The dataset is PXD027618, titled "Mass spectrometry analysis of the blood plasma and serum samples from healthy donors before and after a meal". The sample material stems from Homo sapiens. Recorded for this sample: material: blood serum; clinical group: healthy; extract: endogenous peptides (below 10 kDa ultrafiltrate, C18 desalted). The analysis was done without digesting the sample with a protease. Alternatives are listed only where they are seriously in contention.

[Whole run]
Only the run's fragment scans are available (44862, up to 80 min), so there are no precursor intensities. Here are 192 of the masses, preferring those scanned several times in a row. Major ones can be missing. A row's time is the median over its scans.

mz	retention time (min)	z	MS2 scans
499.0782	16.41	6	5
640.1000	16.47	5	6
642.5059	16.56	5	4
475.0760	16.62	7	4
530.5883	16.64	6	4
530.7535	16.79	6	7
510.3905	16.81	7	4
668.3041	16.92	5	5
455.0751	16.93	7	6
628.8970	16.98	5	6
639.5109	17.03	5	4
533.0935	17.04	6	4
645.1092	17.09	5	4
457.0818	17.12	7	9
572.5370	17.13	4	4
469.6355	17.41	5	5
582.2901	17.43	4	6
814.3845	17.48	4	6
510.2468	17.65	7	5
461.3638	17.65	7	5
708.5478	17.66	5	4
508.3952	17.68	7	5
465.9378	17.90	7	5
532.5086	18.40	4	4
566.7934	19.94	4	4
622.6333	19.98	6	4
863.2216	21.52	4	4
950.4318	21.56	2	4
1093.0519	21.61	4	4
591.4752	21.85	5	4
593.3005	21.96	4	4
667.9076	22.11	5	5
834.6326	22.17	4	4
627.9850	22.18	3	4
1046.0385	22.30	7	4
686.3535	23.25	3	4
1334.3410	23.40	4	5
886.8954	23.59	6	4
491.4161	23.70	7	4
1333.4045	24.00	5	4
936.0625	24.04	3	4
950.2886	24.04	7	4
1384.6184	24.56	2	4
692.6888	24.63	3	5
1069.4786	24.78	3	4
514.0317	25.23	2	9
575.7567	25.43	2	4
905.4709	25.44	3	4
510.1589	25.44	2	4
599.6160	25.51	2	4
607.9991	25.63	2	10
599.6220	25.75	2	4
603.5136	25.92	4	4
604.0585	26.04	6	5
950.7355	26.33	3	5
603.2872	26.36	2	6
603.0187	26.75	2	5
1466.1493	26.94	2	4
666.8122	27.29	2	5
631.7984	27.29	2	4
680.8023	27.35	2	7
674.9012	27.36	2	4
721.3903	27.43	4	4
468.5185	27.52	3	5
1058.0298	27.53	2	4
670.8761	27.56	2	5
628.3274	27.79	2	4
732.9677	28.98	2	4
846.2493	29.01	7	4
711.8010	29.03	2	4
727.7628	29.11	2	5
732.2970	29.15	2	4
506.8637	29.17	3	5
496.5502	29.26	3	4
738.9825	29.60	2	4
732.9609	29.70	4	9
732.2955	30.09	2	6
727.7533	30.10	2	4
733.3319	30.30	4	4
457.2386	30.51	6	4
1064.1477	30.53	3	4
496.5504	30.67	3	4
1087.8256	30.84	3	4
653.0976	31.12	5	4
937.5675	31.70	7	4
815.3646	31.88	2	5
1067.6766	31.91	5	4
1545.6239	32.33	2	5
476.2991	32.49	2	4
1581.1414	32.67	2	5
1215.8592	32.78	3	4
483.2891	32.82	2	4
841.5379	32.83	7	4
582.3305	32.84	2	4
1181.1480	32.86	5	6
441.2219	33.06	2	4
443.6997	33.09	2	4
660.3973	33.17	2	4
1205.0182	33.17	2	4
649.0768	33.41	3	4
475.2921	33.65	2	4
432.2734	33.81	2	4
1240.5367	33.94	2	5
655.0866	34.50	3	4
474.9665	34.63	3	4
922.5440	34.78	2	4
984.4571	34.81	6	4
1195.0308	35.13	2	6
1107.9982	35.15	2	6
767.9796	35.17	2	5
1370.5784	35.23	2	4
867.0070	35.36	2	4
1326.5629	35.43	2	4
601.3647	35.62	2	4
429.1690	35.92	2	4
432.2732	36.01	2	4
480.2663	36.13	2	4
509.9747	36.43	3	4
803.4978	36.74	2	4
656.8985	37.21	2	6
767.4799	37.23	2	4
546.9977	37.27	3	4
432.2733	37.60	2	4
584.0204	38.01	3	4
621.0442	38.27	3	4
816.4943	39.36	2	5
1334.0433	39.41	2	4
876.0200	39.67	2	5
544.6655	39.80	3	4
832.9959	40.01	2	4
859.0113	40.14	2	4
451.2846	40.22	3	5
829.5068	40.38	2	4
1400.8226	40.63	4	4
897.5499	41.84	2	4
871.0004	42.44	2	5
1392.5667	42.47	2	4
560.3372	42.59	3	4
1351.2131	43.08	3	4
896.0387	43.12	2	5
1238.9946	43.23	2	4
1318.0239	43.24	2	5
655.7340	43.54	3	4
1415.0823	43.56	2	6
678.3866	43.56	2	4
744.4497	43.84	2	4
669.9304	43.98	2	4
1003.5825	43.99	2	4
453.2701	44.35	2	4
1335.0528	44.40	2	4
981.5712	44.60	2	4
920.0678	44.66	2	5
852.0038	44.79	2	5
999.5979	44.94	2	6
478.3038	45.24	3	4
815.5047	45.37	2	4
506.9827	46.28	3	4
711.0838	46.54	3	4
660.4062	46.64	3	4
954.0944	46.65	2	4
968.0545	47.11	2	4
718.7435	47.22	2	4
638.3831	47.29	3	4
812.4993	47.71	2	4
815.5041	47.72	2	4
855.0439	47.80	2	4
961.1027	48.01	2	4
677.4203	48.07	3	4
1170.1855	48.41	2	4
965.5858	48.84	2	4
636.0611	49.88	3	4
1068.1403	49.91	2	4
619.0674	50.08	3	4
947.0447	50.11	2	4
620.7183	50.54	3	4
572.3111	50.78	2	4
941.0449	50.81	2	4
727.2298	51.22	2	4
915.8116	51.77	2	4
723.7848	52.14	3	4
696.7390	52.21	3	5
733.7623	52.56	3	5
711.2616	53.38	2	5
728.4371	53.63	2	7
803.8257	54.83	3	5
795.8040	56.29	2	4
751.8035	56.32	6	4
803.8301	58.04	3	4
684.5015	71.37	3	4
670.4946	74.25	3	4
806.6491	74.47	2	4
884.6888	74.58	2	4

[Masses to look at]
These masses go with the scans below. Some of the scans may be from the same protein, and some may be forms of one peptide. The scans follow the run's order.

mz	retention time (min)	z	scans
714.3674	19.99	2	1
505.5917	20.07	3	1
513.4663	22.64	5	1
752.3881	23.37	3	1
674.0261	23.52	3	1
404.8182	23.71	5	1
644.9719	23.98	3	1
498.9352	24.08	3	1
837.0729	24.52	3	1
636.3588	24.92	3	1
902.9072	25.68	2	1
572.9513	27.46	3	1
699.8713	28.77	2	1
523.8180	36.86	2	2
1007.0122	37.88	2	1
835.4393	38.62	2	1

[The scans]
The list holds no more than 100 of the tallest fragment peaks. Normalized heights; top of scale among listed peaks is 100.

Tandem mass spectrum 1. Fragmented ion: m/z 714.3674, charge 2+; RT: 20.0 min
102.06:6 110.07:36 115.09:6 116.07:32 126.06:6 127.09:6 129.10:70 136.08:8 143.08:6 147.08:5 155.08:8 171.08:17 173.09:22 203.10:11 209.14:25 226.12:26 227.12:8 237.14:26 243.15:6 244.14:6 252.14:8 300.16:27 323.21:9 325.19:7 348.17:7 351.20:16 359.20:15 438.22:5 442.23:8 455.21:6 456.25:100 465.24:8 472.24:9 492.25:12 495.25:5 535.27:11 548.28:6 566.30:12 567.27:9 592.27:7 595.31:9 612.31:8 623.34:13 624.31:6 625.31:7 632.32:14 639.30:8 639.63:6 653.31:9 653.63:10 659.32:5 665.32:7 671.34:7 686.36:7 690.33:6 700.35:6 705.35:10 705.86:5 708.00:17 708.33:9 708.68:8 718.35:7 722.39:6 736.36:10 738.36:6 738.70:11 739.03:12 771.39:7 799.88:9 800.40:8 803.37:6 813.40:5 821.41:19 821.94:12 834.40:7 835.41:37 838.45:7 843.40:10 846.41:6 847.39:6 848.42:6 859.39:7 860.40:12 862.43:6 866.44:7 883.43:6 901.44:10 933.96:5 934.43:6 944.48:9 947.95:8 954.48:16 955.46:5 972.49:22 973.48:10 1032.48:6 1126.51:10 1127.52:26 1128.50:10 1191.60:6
Peaks accounted for: 359.20 (y_4+) | 456.25 (y_5+) | 862.43 (y_9+) | 1191.60 (y_12+) | 237.14 (b_2+) | 465.24 (b_4+) | 566.30 (b_5+) | 800.40 (b_7+) | 901.44 (b_8+) | 972.49 (b_9+) | 535.27 (b_10++) | 612.31 (b_12++) | 348.17 (b_3-H2O+) | 548.28 (b_5-H2O+) | 883.43 (b_8-H2O+) | 442.23 (b_8-H2O++) | 954.48 (b_9-H2O+) | 209.14 (a_2+) | 705.35 (prec-H2O++) | 705.86 (prec-NH3++) | 252.14 (int PPG) | 351.20 (int PPGV) | 102.06 (Imm-E) | 110.07 (Imm-H)
Call: HVEVTPHTAPPGVS (99%)

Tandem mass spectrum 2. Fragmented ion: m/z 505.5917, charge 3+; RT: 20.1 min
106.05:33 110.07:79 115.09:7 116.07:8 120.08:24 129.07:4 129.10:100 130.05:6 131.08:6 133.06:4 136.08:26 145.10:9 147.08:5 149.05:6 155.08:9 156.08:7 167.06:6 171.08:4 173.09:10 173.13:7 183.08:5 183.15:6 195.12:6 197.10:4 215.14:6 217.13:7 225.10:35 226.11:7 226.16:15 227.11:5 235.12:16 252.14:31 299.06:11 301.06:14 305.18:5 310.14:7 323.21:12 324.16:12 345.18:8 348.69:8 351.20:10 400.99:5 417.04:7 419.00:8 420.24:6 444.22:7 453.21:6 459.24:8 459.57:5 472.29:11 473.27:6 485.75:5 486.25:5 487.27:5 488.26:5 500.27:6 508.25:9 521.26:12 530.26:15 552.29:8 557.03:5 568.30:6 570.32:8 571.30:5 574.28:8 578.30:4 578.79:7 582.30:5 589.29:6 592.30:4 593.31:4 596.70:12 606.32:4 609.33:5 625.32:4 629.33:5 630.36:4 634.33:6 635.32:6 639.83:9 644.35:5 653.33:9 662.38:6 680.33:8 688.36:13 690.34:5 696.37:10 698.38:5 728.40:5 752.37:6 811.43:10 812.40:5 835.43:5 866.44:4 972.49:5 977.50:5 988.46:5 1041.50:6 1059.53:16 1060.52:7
Against scan 1, the neutral mass is about 87.03 Da heavier. Moved by the same mass, divided by the ion's charge: that scan's b_2+ to 324.16 (b_3+ here), b_5+ to 653.33 (b_6+ here), b_9+ to 1059.53 (b_10+ here), b_10++ to 578.79 (b_11++ here).
Peaks accounted for: 106.05 (y_1+) | 225.10 (b_2+) | 324.16 (b_3+) | 453.21 (b_4+) | 227.11 (b_4++) | 653.33 (b_6+) | 444.22 (b_8++) | 1059.53 (b_10+) | 530.26 (b_10++) | 578.79 (b_11++) | 635.32 (b_6-H2O+) | 485.75 (b_9-H2O++) | 1041.50 (b_10-H2O+) | 521.26 (b_10-H2O++) | 252.14 (int PPG) | 351.20 (int PPGV) | 110.07 (Imm-H) | 486.25 (b_9-H2O++ iso1)
Call: SHVEVTPHTAPPGVS (99%)

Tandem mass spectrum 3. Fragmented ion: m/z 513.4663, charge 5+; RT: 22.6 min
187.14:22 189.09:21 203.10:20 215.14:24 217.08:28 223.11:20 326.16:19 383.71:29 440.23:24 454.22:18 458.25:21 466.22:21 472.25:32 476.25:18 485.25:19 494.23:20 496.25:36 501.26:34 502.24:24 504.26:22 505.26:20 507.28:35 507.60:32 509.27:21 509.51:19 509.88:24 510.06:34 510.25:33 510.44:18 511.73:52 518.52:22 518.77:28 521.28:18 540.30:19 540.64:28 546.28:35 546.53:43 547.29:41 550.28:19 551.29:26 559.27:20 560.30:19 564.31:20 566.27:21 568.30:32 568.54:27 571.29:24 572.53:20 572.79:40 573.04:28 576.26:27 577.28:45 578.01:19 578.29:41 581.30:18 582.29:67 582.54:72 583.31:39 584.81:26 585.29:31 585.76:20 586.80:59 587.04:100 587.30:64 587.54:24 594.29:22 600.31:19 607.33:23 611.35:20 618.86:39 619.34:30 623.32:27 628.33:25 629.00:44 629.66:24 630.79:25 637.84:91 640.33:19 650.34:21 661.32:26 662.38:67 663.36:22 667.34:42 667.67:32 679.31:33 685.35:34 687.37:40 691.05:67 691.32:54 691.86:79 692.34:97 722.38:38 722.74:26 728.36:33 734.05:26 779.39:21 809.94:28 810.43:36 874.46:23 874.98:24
Peaks accounted for: 628.33 (y_7+) | 546.28 (y_15+++) | 600.31 (b_6+) | 728.36 (b_7+) | 663.36 (b_12++) | 810.43 (b_14++) | 874.46 (b_15++) | 583.31 (b_15+++) | 189.09 (y_2-H2O+) | 582.29 (b_6-H2O+) | 510.06 (prec-NH3^5) | 510.25 (prec-NH3^5 iso1)
Call: PSASRTQQARNKFFQTSAVPPGTS (90%)

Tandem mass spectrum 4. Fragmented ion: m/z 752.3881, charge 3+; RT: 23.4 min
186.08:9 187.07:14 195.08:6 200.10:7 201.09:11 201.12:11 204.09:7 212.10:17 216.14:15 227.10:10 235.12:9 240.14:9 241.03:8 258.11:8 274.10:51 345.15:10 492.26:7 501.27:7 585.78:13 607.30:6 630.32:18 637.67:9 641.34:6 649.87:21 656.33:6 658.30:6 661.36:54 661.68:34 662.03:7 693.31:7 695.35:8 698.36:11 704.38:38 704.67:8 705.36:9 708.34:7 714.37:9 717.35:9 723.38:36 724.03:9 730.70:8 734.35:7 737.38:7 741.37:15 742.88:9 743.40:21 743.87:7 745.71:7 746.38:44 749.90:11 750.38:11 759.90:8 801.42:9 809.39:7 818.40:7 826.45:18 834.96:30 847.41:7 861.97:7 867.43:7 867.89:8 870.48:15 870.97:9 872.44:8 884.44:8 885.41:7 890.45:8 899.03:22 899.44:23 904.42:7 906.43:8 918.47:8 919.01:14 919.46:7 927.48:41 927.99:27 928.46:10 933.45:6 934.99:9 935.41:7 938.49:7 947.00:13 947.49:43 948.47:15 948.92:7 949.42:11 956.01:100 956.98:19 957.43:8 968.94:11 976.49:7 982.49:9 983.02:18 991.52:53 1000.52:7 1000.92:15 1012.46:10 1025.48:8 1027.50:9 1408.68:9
Peaks accounted for: 649.87 (y_12++) | 749.90 (y_14++) | 834.96 (y_16++) | 870.48 (y_17++) | 956.01 (y_20++) | 991.52 (y_21++) | 661.36 (y_21+++) | 723.38 (y_23+++) | 274.10 (b_3+) | 345.15 (b_4+) | 957.43 (b_12+) | 201.12 (y_2-H2O+) | 826.45 (y_16-NH3++) | 861.97 (y_17-NH3++) | 919.01 (y_19-NH3++) | 947.00 (y_20-H2O++) | 947.49 (y_20-NH3++) | 983.02 (y_21-NH3++) | 746.38 (prec-H2O+++) | 258.11 (int GEA)
Call: SGEAGGGAGLAEAPRASERGVRLS (90%)

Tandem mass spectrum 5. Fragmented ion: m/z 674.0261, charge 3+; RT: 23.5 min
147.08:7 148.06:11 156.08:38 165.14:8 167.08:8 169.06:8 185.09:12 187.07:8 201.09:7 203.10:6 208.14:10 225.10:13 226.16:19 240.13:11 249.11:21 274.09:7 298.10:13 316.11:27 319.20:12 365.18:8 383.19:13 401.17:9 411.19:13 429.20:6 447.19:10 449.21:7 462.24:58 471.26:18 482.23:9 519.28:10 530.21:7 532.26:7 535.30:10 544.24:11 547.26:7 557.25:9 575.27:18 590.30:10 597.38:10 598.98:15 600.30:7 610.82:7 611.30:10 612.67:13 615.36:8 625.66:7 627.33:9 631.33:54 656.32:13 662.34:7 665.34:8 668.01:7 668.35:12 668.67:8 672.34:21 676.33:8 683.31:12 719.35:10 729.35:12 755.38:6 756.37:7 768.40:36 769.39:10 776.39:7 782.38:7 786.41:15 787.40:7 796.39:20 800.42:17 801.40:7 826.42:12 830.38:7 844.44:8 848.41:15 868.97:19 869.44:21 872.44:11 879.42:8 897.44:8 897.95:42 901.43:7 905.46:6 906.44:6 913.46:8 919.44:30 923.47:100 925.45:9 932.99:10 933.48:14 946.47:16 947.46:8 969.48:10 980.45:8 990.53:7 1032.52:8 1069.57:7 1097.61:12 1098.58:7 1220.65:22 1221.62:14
Peaks accounted for: 156.08 (y_1+) | 755.38 (y_7+) | 826.42 (y_8+) | 923.47 (y_9+) | 462.24 (y_9++) | 1220.65 (y_12+) | 610.82 (y_12++) | 897.95 (y_17++) | 598.98 (y_17+++) | 946.47 (y_18++) | 631.33 (y_18+++) | 226.16 (b_2+) | 672.34 (b_6+) | 800.42 (b_7+) | 1097.61 (b_10+) | 932.99 (b_18++) | 905.46 (y_9-H2O+) | 906.44 (y_9-NH3+) | 208.14 (b_2-H2O+) | 668.01 (prec-H2O+++) | 668.35 (prec-NH3+++) | 447.19 (int PFSD) | 544.24 (int PPFSD) | 933.48 (b_18++ iso1)
Call: KPPFSDKPSIPAGRSLGEH (90%)

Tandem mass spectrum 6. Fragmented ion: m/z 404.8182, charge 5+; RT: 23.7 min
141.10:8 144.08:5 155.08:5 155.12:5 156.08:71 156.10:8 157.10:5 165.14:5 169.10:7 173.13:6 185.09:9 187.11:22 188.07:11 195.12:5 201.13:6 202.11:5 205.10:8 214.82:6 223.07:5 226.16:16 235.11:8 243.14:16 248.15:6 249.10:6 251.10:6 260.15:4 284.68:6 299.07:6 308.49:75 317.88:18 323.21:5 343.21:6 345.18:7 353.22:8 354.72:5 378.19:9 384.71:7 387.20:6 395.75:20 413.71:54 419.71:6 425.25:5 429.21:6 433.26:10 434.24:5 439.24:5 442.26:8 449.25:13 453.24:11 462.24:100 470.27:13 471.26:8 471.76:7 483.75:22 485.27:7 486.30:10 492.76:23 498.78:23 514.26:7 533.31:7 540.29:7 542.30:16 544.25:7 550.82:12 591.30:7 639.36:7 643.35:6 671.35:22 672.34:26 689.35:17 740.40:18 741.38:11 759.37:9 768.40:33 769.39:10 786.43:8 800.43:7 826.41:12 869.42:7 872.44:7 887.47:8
The same neutral mass as scan 5, at another charge and at about the same time. The peaks in common include that scan's b_2+, b_6+, b_7+, y_1+, y_8+ and y_9++.
Peaks accounted for: 156.08 (y_1+) | 378.19 (y_7++) | 826.41 (y_8+) | 413.71 (y_8++) | 462.24 (y_9++) | 308.49 (y_9+++) | 226.16 (b_2+) | 323.21 (b_3+) | 470.27 (b_4+) | 672.34 (b_6+) | 800.43 (b_7+) | 449.25 (b_8++) | 492.76 (b_9++) | 453.24 (y_9-H2O++) | 540.29 (b_5-NH3+) | 483.75 (b_9-H2O++) | 141.10 (int PA-CO) | 169.10 (int PA) | 173.13 (int SI-CO) | 201.13 (int SI) | 235.11 (int FS)
Call: KPPFSDKPSIPAGRSLGEH (99%)

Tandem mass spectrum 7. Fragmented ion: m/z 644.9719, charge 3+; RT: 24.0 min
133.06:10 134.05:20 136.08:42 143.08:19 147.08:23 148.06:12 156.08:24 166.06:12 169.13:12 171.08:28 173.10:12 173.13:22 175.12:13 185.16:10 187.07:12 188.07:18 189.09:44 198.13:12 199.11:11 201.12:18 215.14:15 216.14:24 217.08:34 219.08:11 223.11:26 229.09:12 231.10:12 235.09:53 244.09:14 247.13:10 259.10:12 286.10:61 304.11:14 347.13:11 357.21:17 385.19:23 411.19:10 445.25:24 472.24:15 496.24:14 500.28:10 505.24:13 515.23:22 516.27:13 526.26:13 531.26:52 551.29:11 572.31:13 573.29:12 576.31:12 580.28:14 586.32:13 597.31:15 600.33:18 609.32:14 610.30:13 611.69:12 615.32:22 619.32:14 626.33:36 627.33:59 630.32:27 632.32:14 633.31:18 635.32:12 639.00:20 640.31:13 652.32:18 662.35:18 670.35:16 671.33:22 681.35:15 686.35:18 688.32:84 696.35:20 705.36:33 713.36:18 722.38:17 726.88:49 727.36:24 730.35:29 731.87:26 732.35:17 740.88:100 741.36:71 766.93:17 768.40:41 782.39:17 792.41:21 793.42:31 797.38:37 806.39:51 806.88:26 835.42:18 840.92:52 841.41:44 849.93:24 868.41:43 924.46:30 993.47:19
Peaks accounted for: 134.05 (y_1+) | 235.09 (y_2+) | 357.21 (b_3+) | 472.24 (b_4+) | 573.29 (b_5+) | 688.32 (b_6+) | 705.36 (b_14++) | 740.88 (b_15++) | 806.39 (b_16++) | 849.93 (b_17++) | 217.08 (y_2-H2O+) | 304.11 (y_3-H2O+) | 696.35 (b_14-H2O++) | 731.87 (b_15-H2O++) | 732.35 (b_15-NH3++) | 797.38 (b_16-H2O++) | 840.92 (b_17-H2O++) | 841.41 (b_17-NH3++)
Call: KLDDTDPVPRGAGSAMSTD (99%)

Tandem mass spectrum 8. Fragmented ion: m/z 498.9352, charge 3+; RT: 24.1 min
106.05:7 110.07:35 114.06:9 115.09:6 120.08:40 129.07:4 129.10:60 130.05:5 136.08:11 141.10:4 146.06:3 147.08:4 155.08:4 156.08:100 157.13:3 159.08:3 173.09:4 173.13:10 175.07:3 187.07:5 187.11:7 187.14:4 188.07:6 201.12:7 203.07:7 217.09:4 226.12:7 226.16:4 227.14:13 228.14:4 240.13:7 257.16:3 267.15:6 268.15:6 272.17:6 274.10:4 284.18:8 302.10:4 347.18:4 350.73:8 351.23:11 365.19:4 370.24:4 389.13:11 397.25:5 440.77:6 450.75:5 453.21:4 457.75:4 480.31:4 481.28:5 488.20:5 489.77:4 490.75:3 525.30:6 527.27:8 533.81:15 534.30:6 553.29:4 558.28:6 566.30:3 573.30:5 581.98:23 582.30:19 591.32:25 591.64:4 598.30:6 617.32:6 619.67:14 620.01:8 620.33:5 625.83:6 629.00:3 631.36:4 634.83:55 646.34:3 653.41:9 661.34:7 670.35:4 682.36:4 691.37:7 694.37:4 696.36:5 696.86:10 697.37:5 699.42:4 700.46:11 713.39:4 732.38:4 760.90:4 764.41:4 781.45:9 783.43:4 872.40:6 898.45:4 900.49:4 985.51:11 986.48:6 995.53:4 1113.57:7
Peaks accounted for: 156.08 (y_1+) | 284.18 (y_2+) | 397.25 (y_3+) | 653.41 (y_5+) | 440.77 (y_7++) | 533.81 (y_9++) | 591.32 (y_10++) | 634.83 (y_11++) | 691.37 (y_12++) | 114.06 (b_1+) | 227.14 (b_2+) | 267.15 (y_2-NH3+) | 489.77 (y_8-NH3++) | 525.30 (y_9-NH3++) | 582.30 (y_10-H2O++) | 625.83 (y_11-H2O++) | 682.36 (y_12-H2O++) | 274.10 (int SDA) | 302.10 (int DAD) | 389.13 (int SDAD) | 110.07 (Imm-H)
Call: [Acetyl]-ALSDADVQKQIKH (99%)

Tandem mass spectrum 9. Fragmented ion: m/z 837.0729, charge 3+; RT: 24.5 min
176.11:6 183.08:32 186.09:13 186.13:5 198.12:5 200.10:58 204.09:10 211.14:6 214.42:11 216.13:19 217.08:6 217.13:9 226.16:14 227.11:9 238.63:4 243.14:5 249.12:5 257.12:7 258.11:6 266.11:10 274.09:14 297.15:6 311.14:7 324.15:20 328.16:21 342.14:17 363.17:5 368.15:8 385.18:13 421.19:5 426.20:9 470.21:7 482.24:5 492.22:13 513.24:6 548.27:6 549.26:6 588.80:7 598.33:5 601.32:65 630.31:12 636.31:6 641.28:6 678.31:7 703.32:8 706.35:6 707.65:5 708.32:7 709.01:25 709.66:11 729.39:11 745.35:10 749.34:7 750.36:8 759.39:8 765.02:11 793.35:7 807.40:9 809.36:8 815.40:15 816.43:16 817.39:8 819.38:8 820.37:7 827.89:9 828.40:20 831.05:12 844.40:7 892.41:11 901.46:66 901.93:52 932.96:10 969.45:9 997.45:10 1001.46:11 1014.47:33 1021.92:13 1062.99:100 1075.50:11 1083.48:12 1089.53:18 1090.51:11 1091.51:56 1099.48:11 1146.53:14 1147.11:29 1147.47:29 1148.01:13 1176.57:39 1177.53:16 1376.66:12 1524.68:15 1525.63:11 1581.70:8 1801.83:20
Peaks accounted for: 601.32 (y_5+) | 816.43 (y_7+) | 1089.53 (y_10+) | 1176.57 (y_11+) | 588.80 (y_11++) | 1376.66 (y_13+) | 817.39 (y_15++) | 200.10 (b_2+) | 328.16 (b_3+) | 385.18 (b_4+) | 482.24 (b_5+) | 708.32 (b_7+) | 243.14 (y_2-H2O+) | 844.40 (y_16-NH3++) | 1146.53 (y_22-H2O++) | 183.08 (b_2-NH3+) | 311.14 (b_3-NH3+) | 368.15 (b_4-NH3+) | 831.05 (prec-H2O+++) | 297.15 (int PAQ) | 324.15 (int PPE) | 426.20 (int EPAQ)
Call: AQQGPPEPAQESLSGSESKPKDEL (90%)

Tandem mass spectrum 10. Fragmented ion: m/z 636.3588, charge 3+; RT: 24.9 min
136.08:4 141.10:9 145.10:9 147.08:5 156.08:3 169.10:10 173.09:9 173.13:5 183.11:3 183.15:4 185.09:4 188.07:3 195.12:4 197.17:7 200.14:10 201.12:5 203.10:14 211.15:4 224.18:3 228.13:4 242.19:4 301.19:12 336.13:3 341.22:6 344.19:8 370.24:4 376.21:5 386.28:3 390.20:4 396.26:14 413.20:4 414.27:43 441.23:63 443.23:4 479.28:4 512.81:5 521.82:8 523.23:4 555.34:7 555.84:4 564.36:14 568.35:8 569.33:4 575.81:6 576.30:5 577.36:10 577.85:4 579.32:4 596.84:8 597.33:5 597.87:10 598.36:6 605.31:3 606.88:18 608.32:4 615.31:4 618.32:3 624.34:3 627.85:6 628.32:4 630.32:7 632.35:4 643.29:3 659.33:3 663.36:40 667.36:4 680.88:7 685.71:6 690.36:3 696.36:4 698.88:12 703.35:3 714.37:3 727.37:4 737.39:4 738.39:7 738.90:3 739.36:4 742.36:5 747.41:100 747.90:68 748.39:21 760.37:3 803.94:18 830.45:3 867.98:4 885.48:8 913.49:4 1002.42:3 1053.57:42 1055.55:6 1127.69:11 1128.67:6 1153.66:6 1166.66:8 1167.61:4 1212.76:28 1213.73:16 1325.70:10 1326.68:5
Peaks accounted for: 344.19 (y_3+) | 441.23 (y_4+) | 569.33 (y_5+) | 1325.70 (y_12+) | 663.36 (y_12++) | 698.88 (y_13++) | 747.41 (y_14++) | 803.94 (y_15++) | 867.98 (y_16++) | 173.09 (b_2+) | 301.19 (b_3+) | 414.27 (b_4+) | 690.36 (y_13-NH3++) | 738.39 (y_14-H2O++) | 738.90 (y_14-NH3++) | 396.26 (b_4-H2O+) | 564.36 (b_6-H2O+) | 145.10 (a_2+) | 386.28 (a_4+) | 413.20 (int PSID)
Call: TAKLPAPSIDRSTKPPLD (90%)

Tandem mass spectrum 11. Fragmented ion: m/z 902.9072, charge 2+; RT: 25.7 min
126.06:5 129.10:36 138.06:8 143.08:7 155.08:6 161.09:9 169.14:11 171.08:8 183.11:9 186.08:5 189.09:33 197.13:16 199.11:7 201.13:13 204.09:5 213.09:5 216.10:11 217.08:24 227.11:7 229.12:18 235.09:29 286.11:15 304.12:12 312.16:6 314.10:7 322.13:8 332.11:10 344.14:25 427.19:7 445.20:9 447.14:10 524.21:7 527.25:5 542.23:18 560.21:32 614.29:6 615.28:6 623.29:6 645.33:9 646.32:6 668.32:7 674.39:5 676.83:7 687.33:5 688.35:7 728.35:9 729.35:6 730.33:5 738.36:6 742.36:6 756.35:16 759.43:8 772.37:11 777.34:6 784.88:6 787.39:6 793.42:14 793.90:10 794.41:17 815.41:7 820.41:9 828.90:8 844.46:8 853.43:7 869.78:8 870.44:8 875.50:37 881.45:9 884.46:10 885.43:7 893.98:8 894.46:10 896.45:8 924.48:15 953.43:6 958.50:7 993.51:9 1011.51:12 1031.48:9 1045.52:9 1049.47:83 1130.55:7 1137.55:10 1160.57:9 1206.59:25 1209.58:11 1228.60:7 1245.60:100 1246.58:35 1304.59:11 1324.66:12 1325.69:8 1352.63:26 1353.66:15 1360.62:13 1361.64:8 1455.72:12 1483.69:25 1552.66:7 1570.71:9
Against scan 7, the neutral mass is about 128.09 Da lighter. Shared peaks include scan 7's y_2+. Moved by the same mass, divided by the ion's charge: that scan's b_3+ to 229.12 (b_2+ here), b_4+ to 344.14 (b_3+ here), b_15++ to 676.83 (b_14++ here), b_16++ to 742.36 (b_15++ here).
Peaks accounted for: 235.09 (y_2+) | 322.13 (y_3+) | 524.21 (y_5+) | 1049.47 (y_11+) | 1245.60 (y_13+) | 623.29 (y_13++) | 1360.62 (y_14+) | 229.12 (b_2+) | 344.14 (b_3+) | 560.21 (b_5+) | 756.35 (b_7+) | 1137.55 (b_11+) | 1352.63 (b_14+) | 676.83 (b_14++) | 1483.69 (b_15+) | 742.36 (b_15++) | 1570.71 (b_16+) | 217.08 (y_2-H2O+) | 304.12 (y_3-H2O+) | 1031.48 (y_11-H2O+) | 614.29 (y_13-H2O++) | 427.19 (b_4-H2O+) | 668.32 (b_14-NH3++) | 777.34 (b_16-NH3++) | 201.13 (a_2+) | 728.35 (a_7+) | 1324.66 (a_14+) | 216.10 (int AGS) | 312.16 (int DPV) | 314.10 (int DDT-H2O) | 332.11 (int DDT) | 447.14 (int DDTD)
Call: LDDTDPVPRGAGSAMSTD (99%)

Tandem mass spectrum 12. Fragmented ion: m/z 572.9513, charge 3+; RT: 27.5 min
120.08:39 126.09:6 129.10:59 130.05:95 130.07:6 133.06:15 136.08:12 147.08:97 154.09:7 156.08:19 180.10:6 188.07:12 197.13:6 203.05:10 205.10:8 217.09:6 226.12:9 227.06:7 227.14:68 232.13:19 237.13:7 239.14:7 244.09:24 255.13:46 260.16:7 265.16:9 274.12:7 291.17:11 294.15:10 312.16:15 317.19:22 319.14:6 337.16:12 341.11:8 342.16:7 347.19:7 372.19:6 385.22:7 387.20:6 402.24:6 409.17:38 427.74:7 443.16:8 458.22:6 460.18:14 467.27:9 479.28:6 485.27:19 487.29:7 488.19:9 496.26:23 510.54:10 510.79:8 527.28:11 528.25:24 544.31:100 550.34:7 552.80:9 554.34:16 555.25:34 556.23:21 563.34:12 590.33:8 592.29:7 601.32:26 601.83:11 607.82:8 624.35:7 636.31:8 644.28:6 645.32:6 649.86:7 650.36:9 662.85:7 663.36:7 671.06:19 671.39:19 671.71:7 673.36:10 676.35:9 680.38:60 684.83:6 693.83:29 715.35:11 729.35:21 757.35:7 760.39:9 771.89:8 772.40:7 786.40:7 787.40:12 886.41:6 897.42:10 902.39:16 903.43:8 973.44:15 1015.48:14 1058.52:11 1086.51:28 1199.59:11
Peaks accounted for: 147.08 (y_1+) | 260.16 (y_2+) | 673.36 (y_6+) | 903.43 (y_8+) | 244.09 (b_2+) | 372.19 (b_3+) | 485.27 (b_4+) | 636.31 (b_11++) | 693.83 (b_12++) | 729.35 (b_13++) | 130.05 (y_1-NH3+) | 227.06 (b_2-NH3+) | 467.27 (b_4-H2O+) | 592.29 (b_10-NH3++) | 684.83 (b_12-H2O++)
Call: DQKLSELDDRADALQ (99%)

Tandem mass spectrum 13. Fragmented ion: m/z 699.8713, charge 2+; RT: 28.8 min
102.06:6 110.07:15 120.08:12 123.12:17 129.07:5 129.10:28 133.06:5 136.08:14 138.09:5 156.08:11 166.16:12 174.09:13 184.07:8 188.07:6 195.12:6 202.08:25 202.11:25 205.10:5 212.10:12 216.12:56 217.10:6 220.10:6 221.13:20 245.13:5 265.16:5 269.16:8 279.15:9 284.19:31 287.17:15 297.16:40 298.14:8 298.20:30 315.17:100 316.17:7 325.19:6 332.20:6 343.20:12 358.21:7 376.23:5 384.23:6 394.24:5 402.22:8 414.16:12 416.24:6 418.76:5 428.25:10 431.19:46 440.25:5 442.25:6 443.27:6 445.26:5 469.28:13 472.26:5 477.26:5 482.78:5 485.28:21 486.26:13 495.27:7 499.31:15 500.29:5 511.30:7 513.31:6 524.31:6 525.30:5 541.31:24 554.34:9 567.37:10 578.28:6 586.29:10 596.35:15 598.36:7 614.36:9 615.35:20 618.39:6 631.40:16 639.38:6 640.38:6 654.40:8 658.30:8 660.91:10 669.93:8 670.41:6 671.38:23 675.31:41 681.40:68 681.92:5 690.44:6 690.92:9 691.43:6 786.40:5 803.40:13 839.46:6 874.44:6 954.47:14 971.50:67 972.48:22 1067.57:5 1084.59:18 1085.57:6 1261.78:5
Peaks accounted for: 133.06 (y_1+) | 220.10 (y_2+) | 431.19 (y_4+) | 675.31 (y_6+) | 803.40 (y_7+) | 874.44 (y_8+) | 971.50 (y_9+) | 486.26 (y_9++) | 1084.59 (y_10+) | 202.08 (b_2+) | 315.17 (b_3+) | 428.25 (b_4+) | 525.30 (b_5+) | 596.35 (b_6+) | 414.16 (y_4-NH3+) | 658.30 (y_6-NH3+) | 954.47 (y_9-NH3+) | 1067.57 (y_10-NH3+) | 184.07 (b_2-H2O+) | 298.14 (b_3-NH3+) | 524.31 (b_10-H2O++) | 174.09 (a_2+) | 287.17 (a_3+) | 541.31 (int PAKPF) | 120.08 (Imm-F)
Call: NSILPAKPFPNSN (99%)

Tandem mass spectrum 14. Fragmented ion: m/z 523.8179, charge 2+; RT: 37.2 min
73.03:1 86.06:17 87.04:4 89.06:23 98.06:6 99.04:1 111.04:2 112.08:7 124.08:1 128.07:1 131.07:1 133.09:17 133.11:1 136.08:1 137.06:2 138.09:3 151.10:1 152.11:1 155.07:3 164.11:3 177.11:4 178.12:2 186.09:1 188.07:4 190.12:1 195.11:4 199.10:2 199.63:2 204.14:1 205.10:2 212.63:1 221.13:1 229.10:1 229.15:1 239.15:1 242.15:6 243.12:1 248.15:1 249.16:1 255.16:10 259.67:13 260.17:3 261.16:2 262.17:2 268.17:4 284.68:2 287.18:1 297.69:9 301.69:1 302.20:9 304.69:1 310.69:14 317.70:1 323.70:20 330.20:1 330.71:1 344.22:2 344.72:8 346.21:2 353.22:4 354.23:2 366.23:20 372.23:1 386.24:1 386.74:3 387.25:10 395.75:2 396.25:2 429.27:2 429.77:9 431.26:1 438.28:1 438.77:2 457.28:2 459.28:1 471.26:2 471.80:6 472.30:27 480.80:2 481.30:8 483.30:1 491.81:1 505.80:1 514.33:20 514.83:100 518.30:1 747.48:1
Peaks accounted for: no assignments
Call: no peptide assigned

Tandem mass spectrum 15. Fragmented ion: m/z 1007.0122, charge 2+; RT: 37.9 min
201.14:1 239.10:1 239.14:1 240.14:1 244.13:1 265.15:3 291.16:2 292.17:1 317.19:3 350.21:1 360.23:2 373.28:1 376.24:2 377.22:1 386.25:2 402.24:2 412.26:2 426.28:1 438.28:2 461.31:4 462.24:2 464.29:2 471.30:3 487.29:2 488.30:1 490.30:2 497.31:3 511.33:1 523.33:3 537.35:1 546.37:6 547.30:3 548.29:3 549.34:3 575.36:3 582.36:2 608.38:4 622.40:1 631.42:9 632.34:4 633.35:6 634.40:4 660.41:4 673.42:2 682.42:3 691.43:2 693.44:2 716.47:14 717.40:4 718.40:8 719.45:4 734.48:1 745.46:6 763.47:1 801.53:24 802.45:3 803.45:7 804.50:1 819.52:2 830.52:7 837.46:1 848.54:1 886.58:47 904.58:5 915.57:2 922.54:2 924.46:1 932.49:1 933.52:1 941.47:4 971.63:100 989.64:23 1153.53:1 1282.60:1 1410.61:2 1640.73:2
Peaks accounted for: 373.28 (y_3+) | 924.46 (b_8+) | 1153.53 (b_10+) | 1282.60 (b_11+) | 1640.73 (b_14+) | 941.47 (b_16++)
Call: [Acetyl]-AAPEERDLTQEQTEKLL (90%)

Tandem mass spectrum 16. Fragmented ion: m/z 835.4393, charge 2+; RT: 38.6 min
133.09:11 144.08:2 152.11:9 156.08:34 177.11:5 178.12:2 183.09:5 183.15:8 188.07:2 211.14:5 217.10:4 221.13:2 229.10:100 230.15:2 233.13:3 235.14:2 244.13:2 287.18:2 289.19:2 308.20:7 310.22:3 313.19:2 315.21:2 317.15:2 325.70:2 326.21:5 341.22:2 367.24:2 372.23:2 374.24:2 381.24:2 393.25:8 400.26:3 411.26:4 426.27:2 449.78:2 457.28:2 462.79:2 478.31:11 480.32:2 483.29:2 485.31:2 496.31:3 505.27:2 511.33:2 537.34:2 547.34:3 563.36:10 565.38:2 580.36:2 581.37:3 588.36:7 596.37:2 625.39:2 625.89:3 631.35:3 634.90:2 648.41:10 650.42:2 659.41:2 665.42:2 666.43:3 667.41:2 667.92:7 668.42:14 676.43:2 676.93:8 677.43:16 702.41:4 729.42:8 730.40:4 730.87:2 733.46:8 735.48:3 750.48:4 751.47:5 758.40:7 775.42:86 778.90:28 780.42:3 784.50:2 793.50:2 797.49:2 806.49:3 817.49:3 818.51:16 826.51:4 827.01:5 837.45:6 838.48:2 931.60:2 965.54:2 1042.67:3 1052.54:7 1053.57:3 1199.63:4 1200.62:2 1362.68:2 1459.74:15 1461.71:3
Peaks accounted for: 326.21 (y_3+) | 837.45 (y_8+) | 965.54 (y_9+) | 1052.54 (y_10+) | 1199.63 (y_11+) | 1362.68 (y_12+) | 1459.74 (y_13+) | 778.90 (y_14++) | 211.14 (b_2+) | 308.20 (b_3+) | 183.15 (a_2+)
Call: LPPYFSQGPSNRPPI (90%)

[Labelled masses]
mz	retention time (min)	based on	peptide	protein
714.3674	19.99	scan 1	HVEVTPHTAPPGVS	LRBA
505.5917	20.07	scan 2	SHVEVTPHTAPPGVS	LRBA
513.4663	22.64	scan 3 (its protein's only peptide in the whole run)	PSASRTQQARNKFFQTSAVPPGTS	MICALL2 (rests on one peptide)
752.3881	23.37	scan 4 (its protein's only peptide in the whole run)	SGEAGGGAGLAEAPRASERGVRLS	PPP1R9B (rests on one peptide)
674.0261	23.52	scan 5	KPPFSDKPSIPAGRSLGEH	LCP2
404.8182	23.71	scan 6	KPPFSDKPSIPAGRSLGEH	LCP2
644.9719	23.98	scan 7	KLDDTDPVPRGAGSAMSTD	SNAP29
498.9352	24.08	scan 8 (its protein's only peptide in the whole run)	[Acetyl]-ALSDADVQKQIKH	ATP6V1E1 (rests on one peptide)
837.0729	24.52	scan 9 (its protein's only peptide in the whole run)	AQQGPPEPAQESLSGSESKPKDEL	P3H1 (rests on one peptide)
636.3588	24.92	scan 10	TAKLPAPSIDRSTKPPLD	LCP2
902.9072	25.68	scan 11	LDDTDPVPRGAGSAMSTD	SNAP29
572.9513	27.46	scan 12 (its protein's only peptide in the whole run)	DQKLSELDDRADALQ	VAMP1 (or a close relative) (rests on one peptide)
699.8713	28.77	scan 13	NSILPAKPFPNSN	LCP2
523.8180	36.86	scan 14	unknown	-
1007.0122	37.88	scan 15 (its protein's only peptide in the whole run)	[Acetyl]-AAPEERDLTQEQTEKLL	FAF2 (rests on one peptide)
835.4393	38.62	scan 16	LPPYFSQGPSNRPPI	LCP2

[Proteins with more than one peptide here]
- Scans 1 and 2: 2 peptides of Lipopolysaccharide-responsive and beige-like anchor protein (LRBA, P50851). These scans cover residues 1617-1631 of its 2863 residues.
- Scans 5, 6, 10, 13 and 16: 4 peptides of Lymphocyte cytosolic protein 2 (LCP2, Q13094). These scans cover residues 158-170, 227-244, 260-278 and 377-391 of its 533 residues.
- Scans 7 and 11: 2 peptides of Synaptosomal-associated protein 29 (SNAP29, O95721). These scans cover residues 169-187 of its 258 residues.